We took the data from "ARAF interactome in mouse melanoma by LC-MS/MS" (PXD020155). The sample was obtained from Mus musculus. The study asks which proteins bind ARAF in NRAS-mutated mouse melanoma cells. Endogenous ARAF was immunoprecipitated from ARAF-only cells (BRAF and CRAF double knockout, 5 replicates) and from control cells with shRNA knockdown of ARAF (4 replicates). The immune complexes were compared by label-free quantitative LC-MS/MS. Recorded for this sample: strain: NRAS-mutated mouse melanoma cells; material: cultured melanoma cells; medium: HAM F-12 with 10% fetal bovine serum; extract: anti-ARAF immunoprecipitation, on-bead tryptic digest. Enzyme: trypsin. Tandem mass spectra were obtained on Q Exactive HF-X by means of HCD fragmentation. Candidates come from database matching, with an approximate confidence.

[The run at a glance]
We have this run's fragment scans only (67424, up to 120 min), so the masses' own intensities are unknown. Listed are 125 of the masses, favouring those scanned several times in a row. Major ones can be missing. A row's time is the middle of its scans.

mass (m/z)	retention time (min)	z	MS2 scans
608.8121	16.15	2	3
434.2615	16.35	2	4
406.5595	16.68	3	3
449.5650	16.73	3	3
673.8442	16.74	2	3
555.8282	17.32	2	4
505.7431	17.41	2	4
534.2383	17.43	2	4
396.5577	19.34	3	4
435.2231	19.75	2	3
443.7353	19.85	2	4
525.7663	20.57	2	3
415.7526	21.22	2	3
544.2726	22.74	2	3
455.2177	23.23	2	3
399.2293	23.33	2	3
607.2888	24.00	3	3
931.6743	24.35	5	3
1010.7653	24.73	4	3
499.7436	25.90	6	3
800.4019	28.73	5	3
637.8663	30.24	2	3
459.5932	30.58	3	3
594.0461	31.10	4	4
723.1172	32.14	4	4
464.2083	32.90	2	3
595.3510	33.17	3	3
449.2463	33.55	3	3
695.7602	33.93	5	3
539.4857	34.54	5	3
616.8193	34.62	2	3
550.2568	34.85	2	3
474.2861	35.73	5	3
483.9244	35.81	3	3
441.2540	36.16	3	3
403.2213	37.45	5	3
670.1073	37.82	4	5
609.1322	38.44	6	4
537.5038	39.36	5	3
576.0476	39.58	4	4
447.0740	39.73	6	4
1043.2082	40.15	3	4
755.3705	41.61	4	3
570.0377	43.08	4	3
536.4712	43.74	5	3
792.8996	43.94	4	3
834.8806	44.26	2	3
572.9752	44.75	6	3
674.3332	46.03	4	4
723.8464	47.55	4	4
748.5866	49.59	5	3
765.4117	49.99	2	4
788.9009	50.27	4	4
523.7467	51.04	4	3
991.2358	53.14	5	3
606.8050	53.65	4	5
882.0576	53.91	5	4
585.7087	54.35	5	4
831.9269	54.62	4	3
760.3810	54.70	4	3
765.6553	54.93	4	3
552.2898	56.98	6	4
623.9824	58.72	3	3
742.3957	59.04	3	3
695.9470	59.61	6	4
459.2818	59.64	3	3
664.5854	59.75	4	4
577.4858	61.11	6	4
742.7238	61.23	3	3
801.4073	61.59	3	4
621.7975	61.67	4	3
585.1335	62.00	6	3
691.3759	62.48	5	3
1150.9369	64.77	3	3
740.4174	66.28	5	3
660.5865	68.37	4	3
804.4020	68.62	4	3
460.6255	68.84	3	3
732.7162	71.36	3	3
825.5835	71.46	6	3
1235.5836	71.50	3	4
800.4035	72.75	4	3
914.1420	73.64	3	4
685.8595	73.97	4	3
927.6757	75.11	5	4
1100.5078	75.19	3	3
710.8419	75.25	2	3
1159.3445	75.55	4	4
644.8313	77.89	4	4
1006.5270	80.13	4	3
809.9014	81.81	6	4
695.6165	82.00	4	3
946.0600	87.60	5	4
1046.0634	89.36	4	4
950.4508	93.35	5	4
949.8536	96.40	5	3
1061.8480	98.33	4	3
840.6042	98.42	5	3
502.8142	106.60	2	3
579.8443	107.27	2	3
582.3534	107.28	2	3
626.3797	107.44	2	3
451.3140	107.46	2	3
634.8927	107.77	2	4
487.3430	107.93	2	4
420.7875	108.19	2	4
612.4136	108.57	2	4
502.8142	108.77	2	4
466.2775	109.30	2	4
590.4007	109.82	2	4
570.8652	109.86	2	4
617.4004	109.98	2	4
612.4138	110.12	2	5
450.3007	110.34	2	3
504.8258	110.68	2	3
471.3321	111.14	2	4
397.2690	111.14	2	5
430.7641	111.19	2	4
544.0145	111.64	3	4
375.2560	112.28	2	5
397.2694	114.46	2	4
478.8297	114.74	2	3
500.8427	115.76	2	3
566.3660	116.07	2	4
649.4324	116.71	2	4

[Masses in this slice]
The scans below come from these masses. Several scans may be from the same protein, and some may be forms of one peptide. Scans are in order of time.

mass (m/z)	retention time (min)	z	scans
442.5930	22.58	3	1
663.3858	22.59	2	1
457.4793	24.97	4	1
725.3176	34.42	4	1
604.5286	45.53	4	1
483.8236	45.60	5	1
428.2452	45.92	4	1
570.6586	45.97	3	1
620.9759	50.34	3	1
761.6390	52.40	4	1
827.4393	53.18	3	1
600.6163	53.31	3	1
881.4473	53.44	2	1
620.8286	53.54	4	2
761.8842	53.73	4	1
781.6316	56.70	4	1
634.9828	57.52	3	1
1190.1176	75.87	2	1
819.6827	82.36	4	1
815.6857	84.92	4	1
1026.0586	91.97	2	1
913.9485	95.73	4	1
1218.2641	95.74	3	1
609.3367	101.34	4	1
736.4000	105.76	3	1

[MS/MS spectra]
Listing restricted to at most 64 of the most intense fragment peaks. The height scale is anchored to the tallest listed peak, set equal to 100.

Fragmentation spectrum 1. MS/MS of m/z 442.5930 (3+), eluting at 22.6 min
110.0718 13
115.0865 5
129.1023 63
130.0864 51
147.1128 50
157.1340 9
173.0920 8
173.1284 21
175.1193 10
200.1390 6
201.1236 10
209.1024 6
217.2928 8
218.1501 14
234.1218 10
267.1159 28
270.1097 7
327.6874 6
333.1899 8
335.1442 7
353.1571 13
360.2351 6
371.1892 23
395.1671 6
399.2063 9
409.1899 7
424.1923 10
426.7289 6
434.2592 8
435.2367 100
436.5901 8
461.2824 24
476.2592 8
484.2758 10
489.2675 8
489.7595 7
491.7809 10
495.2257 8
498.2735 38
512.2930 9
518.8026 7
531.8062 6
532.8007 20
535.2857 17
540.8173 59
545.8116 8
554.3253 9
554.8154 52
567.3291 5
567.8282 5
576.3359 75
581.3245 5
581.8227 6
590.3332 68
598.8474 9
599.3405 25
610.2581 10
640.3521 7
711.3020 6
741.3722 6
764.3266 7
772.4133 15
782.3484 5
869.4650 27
Fragment matches:
590.33 b10^2
129.10 y1-H2O
554.82 b9^2
130.09 y1-NH3
147.11 y1
498.27 b8^2
218.15 y2
201.12 y2-NH3
512.29 b4
399.21 b3
545.81 b9-H2O^2
489.27 b8-H2O^2
436.59 parent-H2O^3
489.76 b8-NH3^2
581.82 b10-NH3^2
200.14 y2-H2O
581.32 b10-H2O^2
Peptide call: QRNLPRETLAK
Match confidence: confident
Protein: RNA-binding protein FXR1 (Fxr1, Q61584)

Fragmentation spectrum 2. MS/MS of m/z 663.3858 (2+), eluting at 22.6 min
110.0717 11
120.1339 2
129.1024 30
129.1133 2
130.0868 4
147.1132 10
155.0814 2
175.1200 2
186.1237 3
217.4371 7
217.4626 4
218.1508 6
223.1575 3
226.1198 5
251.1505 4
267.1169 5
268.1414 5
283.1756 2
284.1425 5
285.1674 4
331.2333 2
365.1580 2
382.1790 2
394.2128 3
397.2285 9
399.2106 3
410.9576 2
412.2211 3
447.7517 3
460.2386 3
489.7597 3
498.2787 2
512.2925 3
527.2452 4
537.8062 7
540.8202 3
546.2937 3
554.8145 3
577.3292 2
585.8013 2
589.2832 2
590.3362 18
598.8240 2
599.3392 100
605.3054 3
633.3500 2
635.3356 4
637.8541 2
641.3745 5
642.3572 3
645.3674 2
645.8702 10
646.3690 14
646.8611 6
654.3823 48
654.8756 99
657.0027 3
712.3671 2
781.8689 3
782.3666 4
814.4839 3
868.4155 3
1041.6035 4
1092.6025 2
Same neutral mass as scan 1, in a different charge state and at about the same time. Shared peaks include scan 1's b3, b4, b8^2, b9^2, b10^2, y1 and y2.
Fragment matches:
654.88 parent-NH3^2
654.38 parent-H2O^2
129.10 y1-H2O
590.34 b10^2
147.11 y1
218.15 y2
268.14 b2-NH3
130.09 y1-NH3
285.17 b2
1041.60 y9
399.21 b3
814.48 y7
546.29 b9-NH3^2
489.76 b8-NH3^2
554.81 b9^2
447.75 b7^2
512.29 b4
498.28 b8^2
129.11 immonium R
382.18 b3-NH3
331.23 y3
Peptide call: QRNLPRETLAK
Match confidence: confident
Protein: RNA-binding protein FXR1 (Fxr1, Q61584)

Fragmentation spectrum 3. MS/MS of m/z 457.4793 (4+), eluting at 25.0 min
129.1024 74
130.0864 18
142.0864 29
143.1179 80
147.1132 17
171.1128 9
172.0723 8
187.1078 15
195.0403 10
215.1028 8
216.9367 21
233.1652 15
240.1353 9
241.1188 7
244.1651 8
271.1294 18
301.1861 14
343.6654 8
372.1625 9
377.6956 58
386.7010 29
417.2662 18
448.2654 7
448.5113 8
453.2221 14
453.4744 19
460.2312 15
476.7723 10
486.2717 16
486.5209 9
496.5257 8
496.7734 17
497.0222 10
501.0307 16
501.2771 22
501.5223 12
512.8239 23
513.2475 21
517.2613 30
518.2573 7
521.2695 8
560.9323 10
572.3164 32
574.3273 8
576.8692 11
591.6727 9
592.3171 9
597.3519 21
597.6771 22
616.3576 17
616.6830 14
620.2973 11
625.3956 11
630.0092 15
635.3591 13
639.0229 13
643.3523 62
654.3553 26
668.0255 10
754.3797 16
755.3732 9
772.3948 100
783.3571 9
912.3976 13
Fragment matches:
129.10 y1-H2O
517.26 y5
513.25 y9^2
453.47 parent-NH3^4 M+1
130.09 y1-NH3
147.11 y1
460.23 b4
453.22 parent-NH3^4
912.40 y8
620.30 y11^2
560.93 b15^3
372.16 b3-NH3
240.14 b2-H2O
783.36 y7
343.67 b6-NH3^2
241.12 b2-NH3
Peptide call: KEMAKDVIEEHGPSEK
Match confidence: probable
Protein: RNA-binding protein FXR1 (Fxr1, Q61584)

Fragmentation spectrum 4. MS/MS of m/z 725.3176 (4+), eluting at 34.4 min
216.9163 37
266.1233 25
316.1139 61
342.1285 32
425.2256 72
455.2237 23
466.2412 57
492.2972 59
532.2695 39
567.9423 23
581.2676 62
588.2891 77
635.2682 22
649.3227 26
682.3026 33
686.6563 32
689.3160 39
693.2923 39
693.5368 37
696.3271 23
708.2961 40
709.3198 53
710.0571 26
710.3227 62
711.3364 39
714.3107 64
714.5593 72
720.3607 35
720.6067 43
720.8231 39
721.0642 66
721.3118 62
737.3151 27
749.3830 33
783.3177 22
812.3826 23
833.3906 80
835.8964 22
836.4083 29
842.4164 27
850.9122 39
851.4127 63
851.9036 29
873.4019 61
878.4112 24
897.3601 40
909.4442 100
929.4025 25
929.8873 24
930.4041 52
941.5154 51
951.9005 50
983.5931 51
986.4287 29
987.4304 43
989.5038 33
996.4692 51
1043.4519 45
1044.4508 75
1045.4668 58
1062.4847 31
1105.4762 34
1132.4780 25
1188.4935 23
Fragment matches:
833.39 b8
588.29 b5
425.23 b4
721.06 parent-NH3^4
721.31 parent-NH3^4 M+1
1045.47 y9-NH3
996.47 b9
951.90 y17^2
708.30 y19^3
720.82 parent-H2O^4
1105.48 y20^2
749.38 y6
737.32 y20^3
878.41 y7
Peptide call: RGPNYTSGYGTNSELSNPSETESERK and a calcium ion in place of two protons (+37.947 Da), position not fixed by the fragments
Match confidence: possible
Protein: RNA-binding protein FXR1 (Fxr1, Q61584), if the peptide is right

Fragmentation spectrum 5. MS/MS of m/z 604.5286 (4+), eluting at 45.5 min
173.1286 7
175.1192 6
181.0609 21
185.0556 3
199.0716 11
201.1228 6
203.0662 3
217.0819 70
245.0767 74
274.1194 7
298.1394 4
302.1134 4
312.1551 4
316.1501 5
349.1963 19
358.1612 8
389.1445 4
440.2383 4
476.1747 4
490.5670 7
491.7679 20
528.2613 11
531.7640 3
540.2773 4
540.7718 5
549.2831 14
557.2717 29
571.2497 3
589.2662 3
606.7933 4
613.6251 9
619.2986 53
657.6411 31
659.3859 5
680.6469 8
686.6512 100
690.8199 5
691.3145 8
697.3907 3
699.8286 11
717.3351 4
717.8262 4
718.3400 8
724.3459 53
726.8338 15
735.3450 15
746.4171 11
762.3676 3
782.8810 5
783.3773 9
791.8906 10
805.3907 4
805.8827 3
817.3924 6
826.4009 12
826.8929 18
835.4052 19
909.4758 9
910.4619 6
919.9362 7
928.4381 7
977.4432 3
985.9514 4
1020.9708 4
Fragment matches:
686.65 y17^3
245.08 b2
217.08 a2
724.35 y18^3
619.30 y15^3
657.64 y16^3
557.27 y14^3
491.77 y7^2
349.20 y5^2
835.41 y14^2
826.89 y14-NH3^2
735.35 y12^2
726.83 y12-NH3^2
549.28 y8^2
826.40 y14-H2O^2
699.83 y11^2
528.26 y13^3
791.89 y13^2
783.38 y13-NH3^2
691.31 y11-NH3^2
358.16 b3
490.57 y12^3
274.12 int(WS)
928.44 y15^2
919.94 y15-NH3^2
173.13 int(LS-CO)
175.12 y1
201.12 int(LS)
316.15 int(LSD)
540.77 y8-NH3^2
690.82 y11-H2O^2
782.88 y13-H2O^2
540.28 y8-H2O^2
389.14 int(SDW)
440.24 y3
298.14 int(LSD-H2O)
476.17 int(SDWS)
606.79 y9^2
985.95 y16^2
302.11 int(DW)
697.39 y5
185.06 int(SD-H2O)
203.07 int(SD)
977.44 y16-NH3^2
Peptide call: DELSDWSLAGEDDRETRHQR
Match confidence: confident
Protein: RNA-binding protein FXR1 (Fxr1, Q61584)

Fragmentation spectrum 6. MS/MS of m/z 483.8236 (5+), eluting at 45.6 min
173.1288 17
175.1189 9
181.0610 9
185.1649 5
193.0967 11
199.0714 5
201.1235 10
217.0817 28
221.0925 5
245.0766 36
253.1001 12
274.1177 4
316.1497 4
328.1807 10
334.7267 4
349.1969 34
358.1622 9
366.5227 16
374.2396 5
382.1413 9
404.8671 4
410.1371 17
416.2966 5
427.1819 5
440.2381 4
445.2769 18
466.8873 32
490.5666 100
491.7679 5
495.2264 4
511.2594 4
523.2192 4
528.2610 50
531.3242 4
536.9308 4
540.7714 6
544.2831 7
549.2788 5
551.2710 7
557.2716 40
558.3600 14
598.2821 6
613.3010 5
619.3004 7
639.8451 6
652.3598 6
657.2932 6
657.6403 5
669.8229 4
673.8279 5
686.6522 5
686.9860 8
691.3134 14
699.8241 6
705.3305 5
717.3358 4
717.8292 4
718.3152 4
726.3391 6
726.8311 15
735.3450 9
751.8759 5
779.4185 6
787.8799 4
The same neutral mass as scan 5, at another charge and at about the same time. Shared peaks include scan 5's y11^2, y12^2, y12^3, y13^3, y14^3, y15^3, y16^3 and y17^3.
Fragment matches:
490.57 y12^3
528.26 y13^3
557.27 y14^3
245.08 b2
349.20 y5^2
466.89 y11^3
217.08 a2
173.13 int(LS-CO)
366.52 y8^3
726.83 y12-NH3^2
691.31 y11-NH3^2
201.12 int(LS)
328.18 y7^3
175.12 y1
735.35 y12^2
358.16 b3
686.99 y17^3 M+1
619.30 y15^3
598.28 y9-NH3^2
699.82 y11^2
540.77 y8-NH3^2
726.34 y12-H2O^2
686.65 y17^3
657.64 y16^3
549.28 y8^2
491.77 y7^2
427.18 b4-H2O
274.12 int(WS)
440.24 y3
316.15 int(LSD)
404.87 y9^3
Peptide call: DELSDWSLAGEDDRETRHQR
Match confidence: confident
Protein: RNA-binding protein FXR1 (Fxr1, Q61584)

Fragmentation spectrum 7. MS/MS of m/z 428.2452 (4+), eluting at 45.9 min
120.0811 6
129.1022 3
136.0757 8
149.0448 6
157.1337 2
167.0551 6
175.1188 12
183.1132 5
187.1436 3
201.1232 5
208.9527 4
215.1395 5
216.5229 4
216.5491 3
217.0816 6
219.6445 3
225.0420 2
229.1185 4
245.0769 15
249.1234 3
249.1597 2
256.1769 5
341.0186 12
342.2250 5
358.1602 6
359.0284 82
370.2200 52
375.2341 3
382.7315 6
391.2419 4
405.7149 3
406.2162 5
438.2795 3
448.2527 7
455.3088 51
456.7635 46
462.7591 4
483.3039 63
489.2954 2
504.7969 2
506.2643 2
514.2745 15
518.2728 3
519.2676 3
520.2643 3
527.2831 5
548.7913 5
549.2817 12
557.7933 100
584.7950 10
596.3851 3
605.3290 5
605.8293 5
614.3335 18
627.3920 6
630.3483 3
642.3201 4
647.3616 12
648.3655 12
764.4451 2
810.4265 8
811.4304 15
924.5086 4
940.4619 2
Fragment matches:
557.79 y9^2
483.30 b4
370.22 b3
455.31 a4
456.76 y7^2
614.33 y10^2
514.27 y8^2
549.28 y9-NH3^2
175.12 y1
448.25 y7-NH3^2
627.39 y5-NH3
382.73 y6-NH3^2
548.79 y9-H2O^2
605.83 y10-H2O^2 M+1
342.23 a3
201.12 int(LS)
605.33 y10-H2O^2
183.11 int(LS-H2O)
256.18 b2
391.24 y6^2
375.23 y3
596.39 b5
764.45 y6-NH3
Peptide call: RVNILSDMHLRSIR
Match confidence: confident
Protein: RNA-binding protein FXR1 (Fxr1, Q61584)
Probable second peptide in the scan: LDELYGTWRK (3+, m/z 427.56): b2 229.12, b3 358.16, y3 489.30, y5 647.36, y6 810.43

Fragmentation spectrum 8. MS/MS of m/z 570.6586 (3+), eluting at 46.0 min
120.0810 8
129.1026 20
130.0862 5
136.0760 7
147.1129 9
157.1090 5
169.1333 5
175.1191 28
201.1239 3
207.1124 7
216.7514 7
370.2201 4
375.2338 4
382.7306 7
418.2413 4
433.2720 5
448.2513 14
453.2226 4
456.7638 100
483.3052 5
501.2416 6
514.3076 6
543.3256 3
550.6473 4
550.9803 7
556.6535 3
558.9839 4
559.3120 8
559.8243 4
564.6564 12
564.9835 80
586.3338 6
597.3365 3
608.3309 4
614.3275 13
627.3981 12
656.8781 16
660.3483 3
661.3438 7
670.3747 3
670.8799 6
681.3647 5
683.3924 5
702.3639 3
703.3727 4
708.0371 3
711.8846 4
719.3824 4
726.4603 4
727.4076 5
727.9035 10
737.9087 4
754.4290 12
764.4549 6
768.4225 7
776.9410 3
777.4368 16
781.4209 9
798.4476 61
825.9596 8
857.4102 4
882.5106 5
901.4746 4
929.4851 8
Same neutral mass as scan 7, in a different charge state and at about the same time. Shared peaks include that scan's b3, b4, y1, y3, y7^2 and y10^2.
Fragment matches:
456.76 y7^2
564.98 parent-NH3^3
798.45 b7
175.12 y1
777.44 y13^2
448.25 y7-NH3^2
614.33 y10^2
627.40 y5-NH3
564.66 parent-H2O^3
727.90 y12^2
781.42 b7-NH3
120.08 b2-NH3^2
929.49 b8
382.73 y6-NH3^2
768.42 b13^2
764.45 y6-NH3
670.88 y11^2
514.31 y4-NH3
157.11 y1-H2O
483.31 b4
711.88 b12^2
703.37 b12-NH3^2
375.23 y3
719.38 y12-NH3^2
370.22 b3
201.12 int(LS)
Peptide call: RVNILSDMHLRSIR
Match confidence: confident
Protein: RNA-binding protein FXR1 (Fxr1, Q61584)

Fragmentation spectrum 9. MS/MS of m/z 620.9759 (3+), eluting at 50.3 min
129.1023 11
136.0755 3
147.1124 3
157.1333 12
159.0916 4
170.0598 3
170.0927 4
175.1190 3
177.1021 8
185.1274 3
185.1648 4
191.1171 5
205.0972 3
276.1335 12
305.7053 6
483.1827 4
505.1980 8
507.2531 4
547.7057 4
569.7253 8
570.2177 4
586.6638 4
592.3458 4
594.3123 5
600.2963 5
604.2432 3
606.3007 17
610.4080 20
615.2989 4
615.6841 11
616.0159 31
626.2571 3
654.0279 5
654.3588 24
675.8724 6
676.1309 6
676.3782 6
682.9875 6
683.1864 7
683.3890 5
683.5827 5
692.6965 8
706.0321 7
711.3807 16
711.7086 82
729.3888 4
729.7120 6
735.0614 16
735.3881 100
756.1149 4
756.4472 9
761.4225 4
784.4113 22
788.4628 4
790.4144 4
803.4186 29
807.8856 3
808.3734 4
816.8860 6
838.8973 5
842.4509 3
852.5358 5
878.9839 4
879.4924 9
Fragment matches: none made
Peptide call: no reliable match

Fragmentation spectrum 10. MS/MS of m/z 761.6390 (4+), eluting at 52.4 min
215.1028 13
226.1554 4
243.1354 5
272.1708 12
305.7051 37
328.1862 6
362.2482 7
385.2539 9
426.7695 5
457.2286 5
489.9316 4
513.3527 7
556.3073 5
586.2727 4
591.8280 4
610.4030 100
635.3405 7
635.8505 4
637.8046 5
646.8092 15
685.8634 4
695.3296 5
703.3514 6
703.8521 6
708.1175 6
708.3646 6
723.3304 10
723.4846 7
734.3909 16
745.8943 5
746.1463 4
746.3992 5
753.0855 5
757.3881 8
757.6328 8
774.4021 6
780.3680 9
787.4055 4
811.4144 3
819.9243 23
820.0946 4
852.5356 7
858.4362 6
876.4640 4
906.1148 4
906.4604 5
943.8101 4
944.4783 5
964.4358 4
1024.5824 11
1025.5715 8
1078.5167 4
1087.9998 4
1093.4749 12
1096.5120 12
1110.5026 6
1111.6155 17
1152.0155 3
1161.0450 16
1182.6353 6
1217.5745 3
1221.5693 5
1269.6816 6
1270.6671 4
Fragment matches:
610.40 y5
305.71 y5^2
819.92 y16^2
1111.62 y10
1161.05 b23^2
734.39 y14^2
646.81 b12^2
215.10 b2
1093.47 b10
1096.51 b22^2
272.17 y2
1024.58 y9
723.33 b6
385.25 y3
780.37 b15-NH3^2
757.39 parent-NH3^4
757.63 parent-NH3^4 M+1
723.48 y6
513.35 y4
852.54 y7
362.25 y6^2
635.34 y12^2
1269.68 y12
703.85 b13^2 M+1
328.19 b3
703.35 b13^2
774.40 y23^3
708.36 y27^4 M+1
1182.64 y11
708.12 y27^4
1221.57 b11
426.77 y7^2
457.23 b4
243.14 int(IE)
556.31 y10^2
637.80 b12-H2O^2
820.09 y24^3
876.46 y17^2
943.81 y27^3
226.16 int(PK)
964.44 b9
685.86 y13^2
586.27 b5
489.93 y14^3
591.83 y11^2
906.11 y26^3
1088.00 b22-NH3^2
1217.57 b24^2
811.41 y16-NH3^2
1152.02 b23-H2O^2
Peptide call: DVIEEHGPSEKAINGPTSASGDEIPKLPR
Match confidence: confident
Protein: RNA-binding protein FXR1 (Fxr1, Q61584)

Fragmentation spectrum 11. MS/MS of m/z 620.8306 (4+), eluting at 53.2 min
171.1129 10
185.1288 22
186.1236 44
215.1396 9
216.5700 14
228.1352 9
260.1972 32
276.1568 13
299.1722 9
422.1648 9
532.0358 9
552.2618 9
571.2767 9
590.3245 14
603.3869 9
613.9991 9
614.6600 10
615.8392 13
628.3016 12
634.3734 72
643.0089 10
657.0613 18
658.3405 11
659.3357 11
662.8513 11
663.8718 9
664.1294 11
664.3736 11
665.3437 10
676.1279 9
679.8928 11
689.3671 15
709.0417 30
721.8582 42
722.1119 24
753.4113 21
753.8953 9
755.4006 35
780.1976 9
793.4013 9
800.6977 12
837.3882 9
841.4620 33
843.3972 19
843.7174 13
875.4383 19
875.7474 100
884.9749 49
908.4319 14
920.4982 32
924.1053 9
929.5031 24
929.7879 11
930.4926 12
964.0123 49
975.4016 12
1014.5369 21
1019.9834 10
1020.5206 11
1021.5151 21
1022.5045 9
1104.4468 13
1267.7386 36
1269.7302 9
Fragment matches:
634.37 y11^2
884.97 y16^2
964.01 y18^2
1267.74 y11
841.46 y15^2
920.50 y17^2
709.04 y20^3
929.50 y8
185.13 b2
1014.54 y19^2
590.32 y16^3
276.16 y2
658.34 y6-H2O
643.01 y18^3
614.00 y17^3
299.17 b3
Peptide call: AINGPTSASGDEIPKLPRTLGEEK
Match confidence: probable
Protein: RNA-binding protein FXR1 (Fxr1, Q61584)

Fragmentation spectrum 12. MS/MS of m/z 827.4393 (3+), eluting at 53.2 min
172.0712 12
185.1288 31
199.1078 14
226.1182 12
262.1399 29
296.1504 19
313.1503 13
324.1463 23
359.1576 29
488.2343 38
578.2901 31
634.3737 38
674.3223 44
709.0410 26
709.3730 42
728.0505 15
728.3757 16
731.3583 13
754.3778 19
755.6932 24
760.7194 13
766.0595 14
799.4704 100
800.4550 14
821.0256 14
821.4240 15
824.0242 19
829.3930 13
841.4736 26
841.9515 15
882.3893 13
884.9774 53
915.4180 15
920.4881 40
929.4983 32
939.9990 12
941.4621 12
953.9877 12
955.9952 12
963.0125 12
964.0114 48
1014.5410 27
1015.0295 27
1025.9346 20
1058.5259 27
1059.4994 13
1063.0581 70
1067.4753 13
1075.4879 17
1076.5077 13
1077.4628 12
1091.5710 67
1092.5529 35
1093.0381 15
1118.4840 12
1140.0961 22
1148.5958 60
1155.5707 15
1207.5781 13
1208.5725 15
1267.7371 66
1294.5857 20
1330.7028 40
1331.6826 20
Same neutral mass as scan 11, at another charge and at about the same time. Recurring here: scan 11's b2, y8, y11, y11^2, y16^2, y17^2, y18^2 and y19^2.
Fragment matches:
1063.06 y20^2
1091.57 y21^2
1267.74 y11
1148.60 y22^2
884.98 y16^2
964.01 y18^2
920.49 y17^2
634.37 y11^2
929.50 y8
185.13 b2
1014.54 y19^2
728.05 y21^3
Peptide call: AINGPTSASGDEIPKLPRTLGEEK
Match confidence: probable
Protein: RNA-binding protein FXR1 (Fxr1, Q61584)

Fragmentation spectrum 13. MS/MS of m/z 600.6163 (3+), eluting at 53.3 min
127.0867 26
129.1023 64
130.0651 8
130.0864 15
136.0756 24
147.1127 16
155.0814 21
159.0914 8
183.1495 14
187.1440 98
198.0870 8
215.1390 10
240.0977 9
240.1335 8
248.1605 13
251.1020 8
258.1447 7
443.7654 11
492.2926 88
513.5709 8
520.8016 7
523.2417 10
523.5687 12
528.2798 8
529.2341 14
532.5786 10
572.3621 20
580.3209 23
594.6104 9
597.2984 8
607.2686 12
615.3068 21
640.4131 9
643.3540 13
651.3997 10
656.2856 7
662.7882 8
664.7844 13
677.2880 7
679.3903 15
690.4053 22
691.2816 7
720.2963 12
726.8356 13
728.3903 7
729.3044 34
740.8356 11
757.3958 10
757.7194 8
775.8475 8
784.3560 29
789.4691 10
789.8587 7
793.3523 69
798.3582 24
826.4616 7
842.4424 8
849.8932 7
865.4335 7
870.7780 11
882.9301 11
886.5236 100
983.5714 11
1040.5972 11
Fragment matches:
187.14 a2
793.35 y15^2
784.36 y15-H2O^2
798.36 b15^2
529.23 y15^3
215.14 b2
594.61 parent-H2O^3
789.86 b15-NH3^2
849.89 y16^2
656.29 b12^2
Peptide call: TLKEDSTQEAAVLNGVS with a calcium ion in place of two protons (+37.947 Da) (unlocalised)
Match confidence: unlikely
Protein: RNA-binding protein FXR1 (Fxr1, Q61584), if the peptide is right

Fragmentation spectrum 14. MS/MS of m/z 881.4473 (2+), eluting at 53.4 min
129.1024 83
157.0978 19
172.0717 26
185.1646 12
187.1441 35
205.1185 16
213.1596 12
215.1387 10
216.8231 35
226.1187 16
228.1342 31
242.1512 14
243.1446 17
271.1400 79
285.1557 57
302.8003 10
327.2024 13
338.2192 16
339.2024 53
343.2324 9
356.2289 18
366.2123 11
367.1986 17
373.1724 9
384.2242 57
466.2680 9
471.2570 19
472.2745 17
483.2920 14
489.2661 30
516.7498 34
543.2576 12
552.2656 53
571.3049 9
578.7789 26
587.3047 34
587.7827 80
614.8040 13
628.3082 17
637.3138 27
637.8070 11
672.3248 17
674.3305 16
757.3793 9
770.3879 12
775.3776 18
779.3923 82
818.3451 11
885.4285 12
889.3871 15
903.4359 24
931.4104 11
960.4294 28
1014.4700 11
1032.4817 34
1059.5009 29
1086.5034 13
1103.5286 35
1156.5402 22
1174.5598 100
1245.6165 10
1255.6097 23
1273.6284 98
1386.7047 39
Fragment matches:
1174.56 b11
1273.63 b12
129.10 int(GV-CO)
779.39 b15^2
587.78 b11^2
271.14 int(NGV)
384.22 int(VLNG)
285.16 int(LNG)
552.27 b10^2
1386.70 b13
1103.53 b10
187.14 a2
516.75 b9^2
587.30 b5
1032.48 b9
228.13 int(LN)
489.27 y5
637.31 b12^2
172.07 int(NG)
578.78 b11-H2O^2
903.44 b8
1255.61 b12-H2O
1156.54 b11-H2O
471.26 y5-H2O
157.10 int(GV)
775.38 b7
472.27 b4
628.31 b12-H2O^2
205.12 y2
674.33 b6
242.15 int(AAV)
1086.50 b10-NH3
327.20 int(VLN)
885.43 b8-H2O
213.16 int(VL)
770.39 b15-H2O^2
543.26 b10-H2O^2
185.16 int(VL-CO)
1014.47 b9-H2O
215.14 b2
571.30 y6-NH3
757.38 b7-H2O
373.17 int(KED)
343.23 b3
Peptide call: TLKEDSTQEAAVLNGVS
Match confidence: confident
Protein: RNA-binding protein FXR1 (Fxr1, Q61584)

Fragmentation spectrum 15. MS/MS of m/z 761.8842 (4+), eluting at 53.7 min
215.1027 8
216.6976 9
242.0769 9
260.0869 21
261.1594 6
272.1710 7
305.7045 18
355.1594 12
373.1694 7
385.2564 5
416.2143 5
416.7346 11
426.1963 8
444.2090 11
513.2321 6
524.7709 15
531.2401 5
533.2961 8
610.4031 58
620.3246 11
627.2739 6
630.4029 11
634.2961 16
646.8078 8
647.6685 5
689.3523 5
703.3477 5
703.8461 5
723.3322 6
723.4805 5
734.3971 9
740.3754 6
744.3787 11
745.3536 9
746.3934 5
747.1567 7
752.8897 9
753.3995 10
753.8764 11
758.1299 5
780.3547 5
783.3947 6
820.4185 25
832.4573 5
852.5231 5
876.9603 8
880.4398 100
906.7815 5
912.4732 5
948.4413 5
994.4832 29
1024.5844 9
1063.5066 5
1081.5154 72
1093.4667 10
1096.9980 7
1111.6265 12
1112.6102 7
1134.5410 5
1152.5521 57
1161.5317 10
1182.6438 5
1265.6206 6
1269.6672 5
Against scan 10, this peptide measures about 0.98 Da heavier. Recurring here: scan 10's y5^2, y6, y7, y9, y10, y11, y12 and y14^2. Shifted by that mass, divided by the ion's charge: scan 10's b22^2 to 1097.00, b23^2 to 1161.53, y16^2 to 820.42, y17^2 to 876.96.
Fragment matches:
610.40 y5
820.42 y16^2
260.09 int(SGD)
305.70 y5^2
1111.63 y10
444.21 int(PTSAS)
1093.47 b10
1161.53 b23^2
734.40 y14^2
242.08 int(SGD-H2O)
1024.58 y9
646.81 b12^2
215.10 b2
876.96 y17^2
272.17 y2
1097.00 b22^2
723.33 b6
780.35 b7
912.47 y18^2
416.21 int(SEKA)
385.26 y3
1182.64 y11
703.85 b13^2 M+1
1269.67 y12
852.52 y7
703.35 b13^2
723.48 y6
Peptide call: DVIEEHGPSEKAIN[+0.9840]GPTSASGDEIPKLPR
Match confidence: probable
Protein: RNA-binding protein FXR1 (Fxr1, Q61584)

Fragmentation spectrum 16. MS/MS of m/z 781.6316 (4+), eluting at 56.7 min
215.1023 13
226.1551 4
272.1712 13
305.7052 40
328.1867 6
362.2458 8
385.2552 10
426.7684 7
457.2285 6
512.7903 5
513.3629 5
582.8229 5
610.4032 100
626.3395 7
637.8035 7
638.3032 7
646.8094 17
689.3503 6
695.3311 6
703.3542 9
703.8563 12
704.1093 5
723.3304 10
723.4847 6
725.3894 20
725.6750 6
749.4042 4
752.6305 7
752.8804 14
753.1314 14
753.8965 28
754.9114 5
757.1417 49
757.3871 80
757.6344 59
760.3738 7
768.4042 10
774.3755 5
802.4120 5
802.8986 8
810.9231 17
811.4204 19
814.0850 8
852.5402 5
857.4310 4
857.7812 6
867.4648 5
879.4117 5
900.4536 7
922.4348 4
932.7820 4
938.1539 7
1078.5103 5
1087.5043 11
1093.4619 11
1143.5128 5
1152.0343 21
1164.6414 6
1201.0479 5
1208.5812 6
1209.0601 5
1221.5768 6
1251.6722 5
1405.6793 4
Compared with scan 10, this peptide measures about 79.97 Da heavier. The peaks in common include that scan's b13^2, y2, y3, y5, y5^2, y6, y6^2 and y7^2. Shifted by that mass, divided by the ion's charge: scan 10's y14^2 to 774.38, y26^3 to 932.78.
Fragment matches:
610.40 y5
757.39 parent-H3PO4^4 M+1
757.63 parent-H3PO4^4 M+2
757.14 parent-H3PO4^4
305.71 y5^2
753.90 y15-H3PO4^2
1152.03 b23-H3PO4^2
725.39 y14-H3PO4^2
811.42 y16-H3PO4^2 M+1
810.92 y16-H3PO4^2
646.81 b12^2
215.10 b2
272.17 y2
703.86 b13^2 M+1
1087.50 b22-H3PO4^2
723.33 b6
385.26 y3
703.35 b13^2
362.25 y6^2
426.77 y7^2
760.37 b14^2
638.30 b12-H2O^2 M+1
637.80 b12-H2O^2
626.34 y12-H3PO4^2
1164.64 y11-H3PO4
695.33 a6
328.19 b3
723.48 y6
457.23 b4
1221.58 b11
774.38 y14^2
867.46 y17-H3PO4^2
582.82 y11-H3PO4^2
879.41 b17-NH3^2
1251.67 y12-H3PO4
512.79 y9^2
932.78 y26^3
226.16 int(PK)
922.43 b18-H2O^2
Peptide call: DVIEEHGPSEKAINGPTSAS[+79.9663]GDEIPKLPR
Match confidence: likely
Other contenders: DVIEEHGPSEKAINGPTS[+79.9663]ASGDEIPKLPR (unlikely)
Too few site-determining ions to place the modification firmly.
Protein: RNA-binding protein FXR1 (Fxr1, Q61584)

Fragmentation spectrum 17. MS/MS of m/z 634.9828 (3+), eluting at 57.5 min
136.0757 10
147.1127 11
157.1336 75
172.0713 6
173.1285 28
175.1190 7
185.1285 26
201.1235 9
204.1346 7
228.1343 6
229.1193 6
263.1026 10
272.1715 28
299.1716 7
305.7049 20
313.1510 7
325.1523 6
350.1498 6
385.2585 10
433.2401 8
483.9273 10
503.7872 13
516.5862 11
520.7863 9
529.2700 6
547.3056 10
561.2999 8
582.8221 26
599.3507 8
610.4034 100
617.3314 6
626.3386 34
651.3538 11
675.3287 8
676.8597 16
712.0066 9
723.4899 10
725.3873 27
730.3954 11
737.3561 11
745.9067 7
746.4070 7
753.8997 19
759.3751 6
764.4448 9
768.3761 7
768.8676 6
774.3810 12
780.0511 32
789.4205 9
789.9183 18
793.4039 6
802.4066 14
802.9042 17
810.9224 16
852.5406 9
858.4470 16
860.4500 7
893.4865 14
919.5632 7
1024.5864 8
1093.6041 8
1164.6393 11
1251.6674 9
Relative to scan 11, the neutral mass is about 577.37 Da lighter. Shared peaks include scan 11's b2 and b3. Moved by the same mass, divided by the ion's charge: scan 11's y18^2 to 675.33 (y12^2 here).
Fragment matches:
610.40 y5
157.13 a2
626.34 y12-H3PO4^2
272.17 y2
725.39 y14-H3PO4^2
582.82 y11-H3PO4^2
185.13 b2
305.70 y5^2
753.90 y15-H3PO4^2
810.92 y16-H3PO4^2
676.86 y13-H3PO4^2
503.79 y9-H2O^2
774.38 y14^2
1164.64 y11-H3PO4
385.26 y3
723.49 y6
547.31 y10-H3PO4^2
852.54 y7
1251.67 y12-H3PO4
675.33 y12^2
1093.60 y10-H3PO4
1024.59 y9
175.12 y1
299.17 b3
172.07 int(NG)
228.13 int(IN)
Peptide call: AINGPTSAS[+79.9663]GDEIPKLPR
Match confidence: probable
Protein: RNA-binding protein FXR1 (Fxr1, Q61584)

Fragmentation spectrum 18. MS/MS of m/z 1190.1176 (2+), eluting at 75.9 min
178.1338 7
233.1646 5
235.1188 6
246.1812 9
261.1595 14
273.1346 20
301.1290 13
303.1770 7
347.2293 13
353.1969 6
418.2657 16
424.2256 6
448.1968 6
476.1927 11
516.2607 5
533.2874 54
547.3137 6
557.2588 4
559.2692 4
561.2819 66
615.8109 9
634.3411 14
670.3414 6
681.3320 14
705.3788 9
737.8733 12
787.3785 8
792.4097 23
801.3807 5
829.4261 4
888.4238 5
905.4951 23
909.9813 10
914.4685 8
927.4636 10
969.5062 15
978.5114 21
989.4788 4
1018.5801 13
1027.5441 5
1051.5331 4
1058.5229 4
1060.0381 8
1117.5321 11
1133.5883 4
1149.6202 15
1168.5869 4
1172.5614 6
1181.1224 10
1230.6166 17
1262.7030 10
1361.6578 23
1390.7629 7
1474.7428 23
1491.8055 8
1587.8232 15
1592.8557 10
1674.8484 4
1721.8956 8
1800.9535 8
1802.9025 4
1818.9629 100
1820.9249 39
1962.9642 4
Fragment matches:
1818.96 y17
561.28 b4
533.29 a4
1474.74 b12
792.41 y8
1361.66 b11
905.50 y9
978.51 y18^2
273.13 int(YH-CO)
1230.62 b10
418.27 y4
1149.62 y11
1587.82 b13
969.51 y18-H2O^2
681.33 b11^2
634.34 y6
261.16 b2
301.13 int(YH)
347.23 y3
1018.58 y10
737.87 b12^2
1117.53 b9
1262.70 y12
1592.86 y15
909.98 y17^2
1181.12 parent-H2O^2
615.81 b10^2
246.18 y2
705.38 y7
1491.81 y14
1800.95 y17-H2O
1060.04 y19^2
1721.90 y16
787.38 b6
1390.76 y13
448.20 int(FYH)
235.12 int(HP)
424.23 b3
670.34 int(PETTQL)
547.31 y5
888.42 b7
233.16 a2
1674.85 b14
989.48 b8
1058.52 b19-H2O^2
1051.53 y19-NH3^2
829.43 b14-NH3^2
557.26 int(PETTQ)
Peptide call: IFYHPETTQLMILSASEATVK
Match confidence: confident
Protein: RNA-binding protein FXR1 (Fxr1, Q61584)

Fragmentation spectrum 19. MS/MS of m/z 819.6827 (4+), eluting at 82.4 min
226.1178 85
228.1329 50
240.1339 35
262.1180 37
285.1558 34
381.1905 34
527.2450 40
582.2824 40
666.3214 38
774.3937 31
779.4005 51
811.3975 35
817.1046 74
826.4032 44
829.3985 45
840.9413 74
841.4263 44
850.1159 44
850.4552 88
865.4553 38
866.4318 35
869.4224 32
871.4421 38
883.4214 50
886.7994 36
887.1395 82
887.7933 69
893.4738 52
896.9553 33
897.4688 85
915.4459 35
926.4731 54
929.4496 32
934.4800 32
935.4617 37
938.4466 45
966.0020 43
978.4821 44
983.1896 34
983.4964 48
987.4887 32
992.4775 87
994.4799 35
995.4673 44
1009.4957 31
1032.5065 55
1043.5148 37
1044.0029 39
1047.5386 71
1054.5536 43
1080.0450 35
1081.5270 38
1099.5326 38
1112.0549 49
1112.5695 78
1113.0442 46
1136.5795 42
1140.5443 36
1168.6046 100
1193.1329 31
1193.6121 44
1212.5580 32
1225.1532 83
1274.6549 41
Fragment matches:
1168.60 y18^2
850.46 y20^3 M+1
897.47 y14^2
1225.15 y19^2
817.10 y19^3
840.94 y13^2
1047.54 y16^2
779.40 y18^3
1112.05 y17^2
850.12 y20^3
966.00 y15^2
1274.65 y20^2
582.28 b6-H2O
285.16 int(IGN)
Peptide call: ESIGNVQVLLEYHIAYLKEVEQLRM[+15.9949]ER
Match confidence: probable
Protein: RNA-binding protein FXR1 (Fxr1, Q61584)

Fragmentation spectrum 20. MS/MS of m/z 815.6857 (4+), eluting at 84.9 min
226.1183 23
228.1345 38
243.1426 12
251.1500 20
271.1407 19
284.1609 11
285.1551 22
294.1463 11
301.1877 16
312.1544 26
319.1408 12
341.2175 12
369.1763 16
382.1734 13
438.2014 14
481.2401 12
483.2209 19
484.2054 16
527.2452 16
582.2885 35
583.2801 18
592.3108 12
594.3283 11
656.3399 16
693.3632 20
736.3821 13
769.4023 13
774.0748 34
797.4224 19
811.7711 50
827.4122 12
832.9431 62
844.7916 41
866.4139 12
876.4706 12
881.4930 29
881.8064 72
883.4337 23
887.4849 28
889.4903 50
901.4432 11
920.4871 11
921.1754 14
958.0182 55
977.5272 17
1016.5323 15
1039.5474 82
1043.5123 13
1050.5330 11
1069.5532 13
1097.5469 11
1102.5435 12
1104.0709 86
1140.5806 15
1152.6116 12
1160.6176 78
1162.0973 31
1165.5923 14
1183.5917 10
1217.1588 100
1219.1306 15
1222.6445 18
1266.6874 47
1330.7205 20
Relative to scan 19, this peptide measures about 15.99 Da lighter. Moved by the same mass, divided by the ion's charge: scan 19's y13^2 to 832.94, y14^2 to 889.49, y15^2 to 958.02, y16^2 to 1039.55, y17^2 to 1104.07.
Fragment matches:
1217.16 y19^2
1104.07 y17^2
1039.55 y16^2
1160.62 y18^2
832.94 y13^2
958.02 y15^2
889.49 y14^2
811.77 y19^3
1266.69 y20^2
844.79 y20^3
228.13 int(VQ)
582.29 b6-H2O
774.07 y18^3
887.48 y21^3
312.15 b3-H2O
285.16 int(IGN)
693.36 y16^3
251.15 int(HI)
1330.72 y21^2
797.42 y12^2
271.14 int(GNV)
483.22 b5-H2O
583.28 b6-NH3
977.53 y24^3
484.21 b5-NH3
369.18 b4-H2O
1165.59 b11-NH3
736.38 y17^3
341.22 int(QVL)
481.24 y7^2
827.41 b8
920.49 y22^3
Peptide call: ESIGNVQVLLEYHIAYLKEVEQLRMER
Match confidence: confident
Protein: RNA-binding protein FXR1 (Fxr1, Q61584)

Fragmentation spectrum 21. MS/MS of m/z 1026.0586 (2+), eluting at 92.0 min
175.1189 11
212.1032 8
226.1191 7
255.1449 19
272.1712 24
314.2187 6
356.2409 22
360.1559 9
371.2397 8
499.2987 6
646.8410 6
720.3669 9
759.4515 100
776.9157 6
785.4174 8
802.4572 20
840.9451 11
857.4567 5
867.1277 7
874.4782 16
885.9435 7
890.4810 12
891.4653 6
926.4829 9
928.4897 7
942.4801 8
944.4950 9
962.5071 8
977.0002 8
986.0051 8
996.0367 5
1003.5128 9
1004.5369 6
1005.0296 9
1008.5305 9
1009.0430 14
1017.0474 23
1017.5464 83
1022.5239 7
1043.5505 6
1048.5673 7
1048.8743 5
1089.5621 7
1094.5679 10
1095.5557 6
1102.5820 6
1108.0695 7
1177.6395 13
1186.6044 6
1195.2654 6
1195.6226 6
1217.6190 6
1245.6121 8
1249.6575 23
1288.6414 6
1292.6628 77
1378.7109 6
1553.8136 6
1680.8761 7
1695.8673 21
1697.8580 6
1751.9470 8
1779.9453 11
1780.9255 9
Fragment matches:
759.45 y6
1017.55 parent-NH3^2
1292.66 b11
272.17 y2
1017.05 parent-H2O^2
1249.66 y10
356.24 b3
1695.87 y14
802.46 b7
255.14 y2-NH3
874.48 y7
1177.64 b10
890.48 b15^2
1779.95 b15
175.12 y1
840.95 b14^2
1003.51 y8
720.37 b12^2
926.48 y15^2
371.24 y3
1751.95 a15
1680.88 b14
1378.71 y11
776.92 b13^2
1102.58 y9
646.84 b11^2
499.30 y4
857.46 y7-NH3
Peptide call: KARGFLEFVEDFIQVPR
Match confidence: confident
Protein: RNA-binding protein FXR1 (Fxr1, Q61584)

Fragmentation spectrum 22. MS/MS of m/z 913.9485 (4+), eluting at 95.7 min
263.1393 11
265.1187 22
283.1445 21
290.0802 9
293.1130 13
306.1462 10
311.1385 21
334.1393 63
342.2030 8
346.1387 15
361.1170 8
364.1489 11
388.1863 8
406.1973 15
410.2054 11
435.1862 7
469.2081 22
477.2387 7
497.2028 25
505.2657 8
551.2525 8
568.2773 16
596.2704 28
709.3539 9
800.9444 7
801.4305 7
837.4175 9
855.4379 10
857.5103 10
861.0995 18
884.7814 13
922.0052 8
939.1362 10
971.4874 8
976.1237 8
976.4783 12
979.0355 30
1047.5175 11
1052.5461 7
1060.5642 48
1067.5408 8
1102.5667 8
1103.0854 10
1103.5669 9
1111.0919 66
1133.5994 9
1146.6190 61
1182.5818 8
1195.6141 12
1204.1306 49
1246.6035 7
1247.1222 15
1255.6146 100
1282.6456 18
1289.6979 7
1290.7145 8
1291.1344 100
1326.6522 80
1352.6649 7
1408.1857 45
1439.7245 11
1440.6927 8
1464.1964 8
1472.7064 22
Fragment matches:
1255.61 y21^2
1291.13 y22^2
1326.65 y23^2
1111.09 y18^2
334.14 b3
1146.62 y19^2
1204.13 y20^2
1060.56 y17^2
1408.19 y24^2
979.04 y16^2
596.27 b5
497.20 b4
469.21 a4
265.12 int(TY)
1472.71 y25^2
283.14 int(FY-CO)
311.14 int(FY)
1282.65 y22-NH3^2
861.10 y22^3
568.28 a5
346.14 int(EYA-H2O)
1247.12 y21-NH3^2
406.20 int(IEY)
293.11 int(EY)
884.78 y23^3
1195.61 y20-NH3^2
410.21 int(FYV)
263.14 int(YV)
364.15 int(EYA)
939.14 y24^3
306.15 a3
709.35 b6
837.42 y21^3
290.08 int(ACD)
388.19 int(IEY-H2O)
505.27 int(YVIE)
922.01 y15^2
361.12 int(AACD)
1464.20 y25-NH3^2
1102.57 y18-NH3^2
342.20 int(VIE)
435.19 int(EYAA)
800.94 y13^2
1246.60 y21-H2O^2
Peptide call: GEFYVIEYAACDATYNEIVTFERLRPVNQNK
Match confidence: confident
Protein: RNA-binding protein FXR1 (Fxr1, Q61584)

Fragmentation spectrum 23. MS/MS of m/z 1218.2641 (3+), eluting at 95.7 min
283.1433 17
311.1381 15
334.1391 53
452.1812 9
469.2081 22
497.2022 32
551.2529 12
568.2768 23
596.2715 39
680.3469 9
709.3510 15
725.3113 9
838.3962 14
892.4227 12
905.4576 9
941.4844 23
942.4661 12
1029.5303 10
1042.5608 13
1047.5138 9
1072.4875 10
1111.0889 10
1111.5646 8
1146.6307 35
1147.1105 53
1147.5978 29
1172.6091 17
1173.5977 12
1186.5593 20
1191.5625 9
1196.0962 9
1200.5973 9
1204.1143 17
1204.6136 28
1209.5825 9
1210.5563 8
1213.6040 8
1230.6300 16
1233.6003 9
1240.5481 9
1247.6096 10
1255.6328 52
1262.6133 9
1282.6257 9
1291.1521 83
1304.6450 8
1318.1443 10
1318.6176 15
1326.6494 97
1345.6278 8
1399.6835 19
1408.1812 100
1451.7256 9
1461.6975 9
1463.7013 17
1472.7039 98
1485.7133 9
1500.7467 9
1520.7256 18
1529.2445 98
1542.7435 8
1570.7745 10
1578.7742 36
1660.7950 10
The same neutral mass as scan 22, at another charge and at about the same time. Shared peaks include scan 22's y18^2, y19^2, y20^2, y21^2, y22^2, y23^2, y24^2 and y25^2.
Fragment matches:
1408.18 y24^2
1472.70 y25^2
1529.24 y26^2
1326.65 y23^2
1291.15 y22^2
334.14 b3
1255.63 y21^2
596.27 b5
1578.77 y27^2
1146.63 y19^2
497.20 b4
1204.61 y20^2 M+1
568.28 a5
469.21 a4
1399.68 y24-NH3^2
1520.73 y26-NH3^2
283.14 int(FY-CO)
1463.70 y25-H2O^2
1204.11 y20^2
311.14 int(FY)
709.35 b6
838.40 b7
1072.49 b9
1318.14 y23-NH3^2
1111.09 y18^2
1282.63 y22-NH3^2
Peptide call: GEFYVIEYAACDATYNEIVTFERLRPVNQNK
Match confidence: probable
Protein: RNA-binding protein FXR1 (Fxr1, Q61584)

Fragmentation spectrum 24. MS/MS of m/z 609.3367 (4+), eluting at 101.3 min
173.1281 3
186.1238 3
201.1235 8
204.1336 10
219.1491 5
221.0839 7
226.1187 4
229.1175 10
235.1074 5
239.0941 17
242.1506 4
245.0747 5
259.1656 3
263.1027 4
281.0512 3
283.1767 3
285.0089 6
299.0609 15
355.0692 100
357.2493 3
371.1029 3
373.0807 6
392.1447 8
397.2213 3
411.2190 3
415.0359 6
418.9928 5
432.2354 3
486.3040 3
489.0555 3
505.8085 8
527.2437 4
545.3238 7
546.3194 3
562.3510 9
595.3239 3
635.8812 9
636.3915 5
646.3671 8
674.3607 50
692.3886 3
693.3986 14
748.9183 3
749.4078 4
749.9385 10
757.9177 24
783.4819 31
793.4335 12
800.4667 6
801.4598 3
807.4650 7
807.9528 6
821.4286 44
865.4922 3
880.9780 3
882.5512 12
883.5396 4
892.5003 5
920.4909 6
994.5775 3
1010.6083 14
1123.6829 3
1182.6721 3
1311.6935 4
Fragment matches:
674.36 b6
821.43 b7
783.48 y7
757.92 y13^2
693.40 y12^2
1010.61 y9
882.55 y8
793.43 a7
229.12 int(VE)
204.13 y2
562.35 y10^2
635.88 y11^2
505.81 y9^2
201.12 int(VE-CO)
392.14 int(EDF)
646.37 a6
545.32 b5
920.49 b8
245.07 int(ED)
892.50 a8
235.11 int(DF-CO)
263.10 int(DF)
242.15 int(IQ)
749.41 y13-NH3^2
186.12 y2-H2O
1123.68 y10
748.92 y13-H2O^2
411.22 b7^2
880.98 y15^2
432.24 b4
Peptide call: ARGFLEFVEDFIQVPRNLVGK
Match confidence: confident
Protein: RNA-binding protein FXR1 (Fxr1, Q61584)

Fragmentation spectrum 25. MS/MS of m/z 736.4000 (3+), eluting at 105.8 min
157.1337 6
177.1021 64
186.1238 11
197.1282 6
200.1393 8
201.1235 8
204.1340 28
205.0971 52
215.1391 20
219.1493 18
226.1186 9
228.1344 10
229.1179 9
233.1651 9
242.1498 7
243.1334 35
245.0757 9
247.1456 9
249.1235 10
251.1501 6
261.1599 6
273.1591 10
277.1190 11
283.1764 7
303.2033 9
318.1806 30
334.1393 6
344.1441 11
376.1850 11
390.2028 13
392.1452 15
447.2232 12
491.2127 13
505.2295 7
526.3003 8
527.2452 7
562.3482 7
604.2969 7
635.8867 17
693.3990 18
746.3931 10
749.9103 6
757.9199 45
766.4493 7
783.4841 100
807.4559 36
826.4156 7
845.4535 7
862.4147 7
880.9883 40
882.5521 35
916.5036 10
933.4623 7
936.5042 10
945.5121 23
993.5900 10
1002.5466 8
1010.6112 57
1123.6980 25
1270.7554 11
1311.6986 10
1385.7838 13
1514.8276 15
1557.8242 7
Relative to scan 24, this peptide measures about 227.14 Da lighter. Shared peaks include scan 24's y8, y9, y10, y10^2, y11^2, y12^2, y13^2 and y15^2. Shifted by that mass: scan 24's b4 to 205.10 (b2 here), b5 to 318.18 (b3 here), b6 to 447.22 (b4 here).
Fragment matches:
783.48 y7
177.10 a2
1010.61 y9
205.10 b2
757.92 y13^2
880.99 y15^2
807.46 y14^2
882.55 y8
243.13 int(LE)
318.18 b3
204.13 y2
1123.70 y10
945.51 y16^2
215.14 int(LE-CO)
219.15 int(FV-CO)
693.40 y12^2
635.89 y11^2
1514.83 y13
392.15 int(EDF)
1385.78 y12
390.20 int(FLE)
491.21 int(FVED)
447.22 b4
1270.76 y11
186.12 y2-H2O
277.12 int(EF)
376.19 int(EFV)
344.14 int(VED)
993.59 y9-NH3
936.50 y16-H2O^2
249.12 int(EF-CO)
228.13 int(QV)
233.17 int(FL-CO)
303.20 y3
247.15 int(FV)
245.08 int(ED)
229.12 int(VE)
200.14 int(QV-CO)
201.12 int(VE-CO)
1002.55 b17^2
505.23 int(EFVE)
766.45 y7-NH3
242.15 int(IQ)
562.35 y10^2
261.16 int(FL)
197.13 int(VP)
Peptide call: GFLEFVEDFIQVPRNLVGK
Match confidence: confident
Protein: RNA-binding protein FXR1 (Fxr1, Q61584)

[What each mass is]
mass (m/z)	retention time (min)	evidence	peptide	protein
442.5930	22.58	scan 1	QRNLPRETLAK	Fxr1
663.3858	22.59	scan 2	QRNLPRETLAK	Fxr1
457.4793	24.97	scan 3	KEMAKDVIEEHGPSEK	Fxr1
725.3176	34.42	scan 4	RGPNYTSGYGTNSELSNPSETESERK with a calcium ion in place of two protons (+37.947 Da); the site is not settled (only a guess)	Fxr1, if the peptide is right
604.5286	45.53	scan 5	DELSDWSLAGEDDRETRHQR	Fxr1
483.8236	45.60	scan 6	DELSDWSLAGEDDRETRHQR	Fxr1
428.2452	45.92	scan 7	RVNILSDMHLRSIR	Fxr1
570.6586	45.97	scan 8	RVNILSDMHLRSIR	Fxr1
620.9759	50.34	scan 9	unassigned	-
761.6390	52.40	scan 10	DVIEEHGPSEKAINGPTSASGDEIPKLPR	Fxr1
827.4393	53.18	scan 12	AINGPTSASGDEIPKLPRTLGEEK	Fxr1
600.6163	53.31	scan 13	TLKEDSTQEAAVLNGVS and a calcium ion in place of two protons (+37.947 Da), position not fixed by the fragments (only a guess)	Fxr1, if the peptide is right
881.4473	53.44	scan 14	TLKEDSTQEAAVLNGVS	Fxr1
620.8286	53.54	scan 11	AINGPTSASGDEIPKLPRTLGEEK	Fxr1
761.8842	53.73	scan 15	DVIEEHGPSEKAIN[+0.9840]GPTSASGDEIPKLPR	Fxr1
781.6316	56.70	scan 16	DVIEEHGPSEKAINGPTSAS[+79.9663]GDEIPKLPR (site uncertain)	Fxr1
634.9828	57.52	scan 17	AINGPTSAS[+79.9663]GDEIPKLPR	Fxr1
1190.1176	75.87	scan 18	IFYHPETTQLMILSASEATVK	Fxr1
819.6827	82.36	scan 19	ESIGNVQVLLEYHIAYLKEVEQLRM[+15.9949]ER	Fxr1
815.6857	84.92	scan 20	ESIGNVQVLLEYHIAYLKEVEQLRMER	Fxr1
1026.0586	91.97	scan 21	KARGFLEFVEDFIQVPR	Fxr1
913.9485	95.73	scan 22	GEFYVIEYAACDATYNEIVTFERLRPVNQNK	Fxr1
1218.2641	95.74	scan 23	GEFYVIEYAACDATYNEIVTFERLRPVNQNK	Fxr1
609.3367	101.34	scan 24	ARGFLEFVEDFIQVPRNLVGK	Fxr1
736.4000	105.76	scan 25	GFLEFVEDFIQVPRNLVGK	Fxr1

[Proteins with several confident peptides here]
- Scans 1, 2, 3, 5, 6, 7, 8, 10, 11, 12, 14, 15, 16, 17, 18, 19, 20, 21, 22, 23, 24 and 25: 14 peptides of RNA-binding protein FXR1 (Fxr1, Q61584). These scans cover residues 89-119, 159-193, 274-295, 342-368, 446-465, 606-616, 619-658 and 661-677 of its 677 residues. Scans 4 and 13 may belong here too.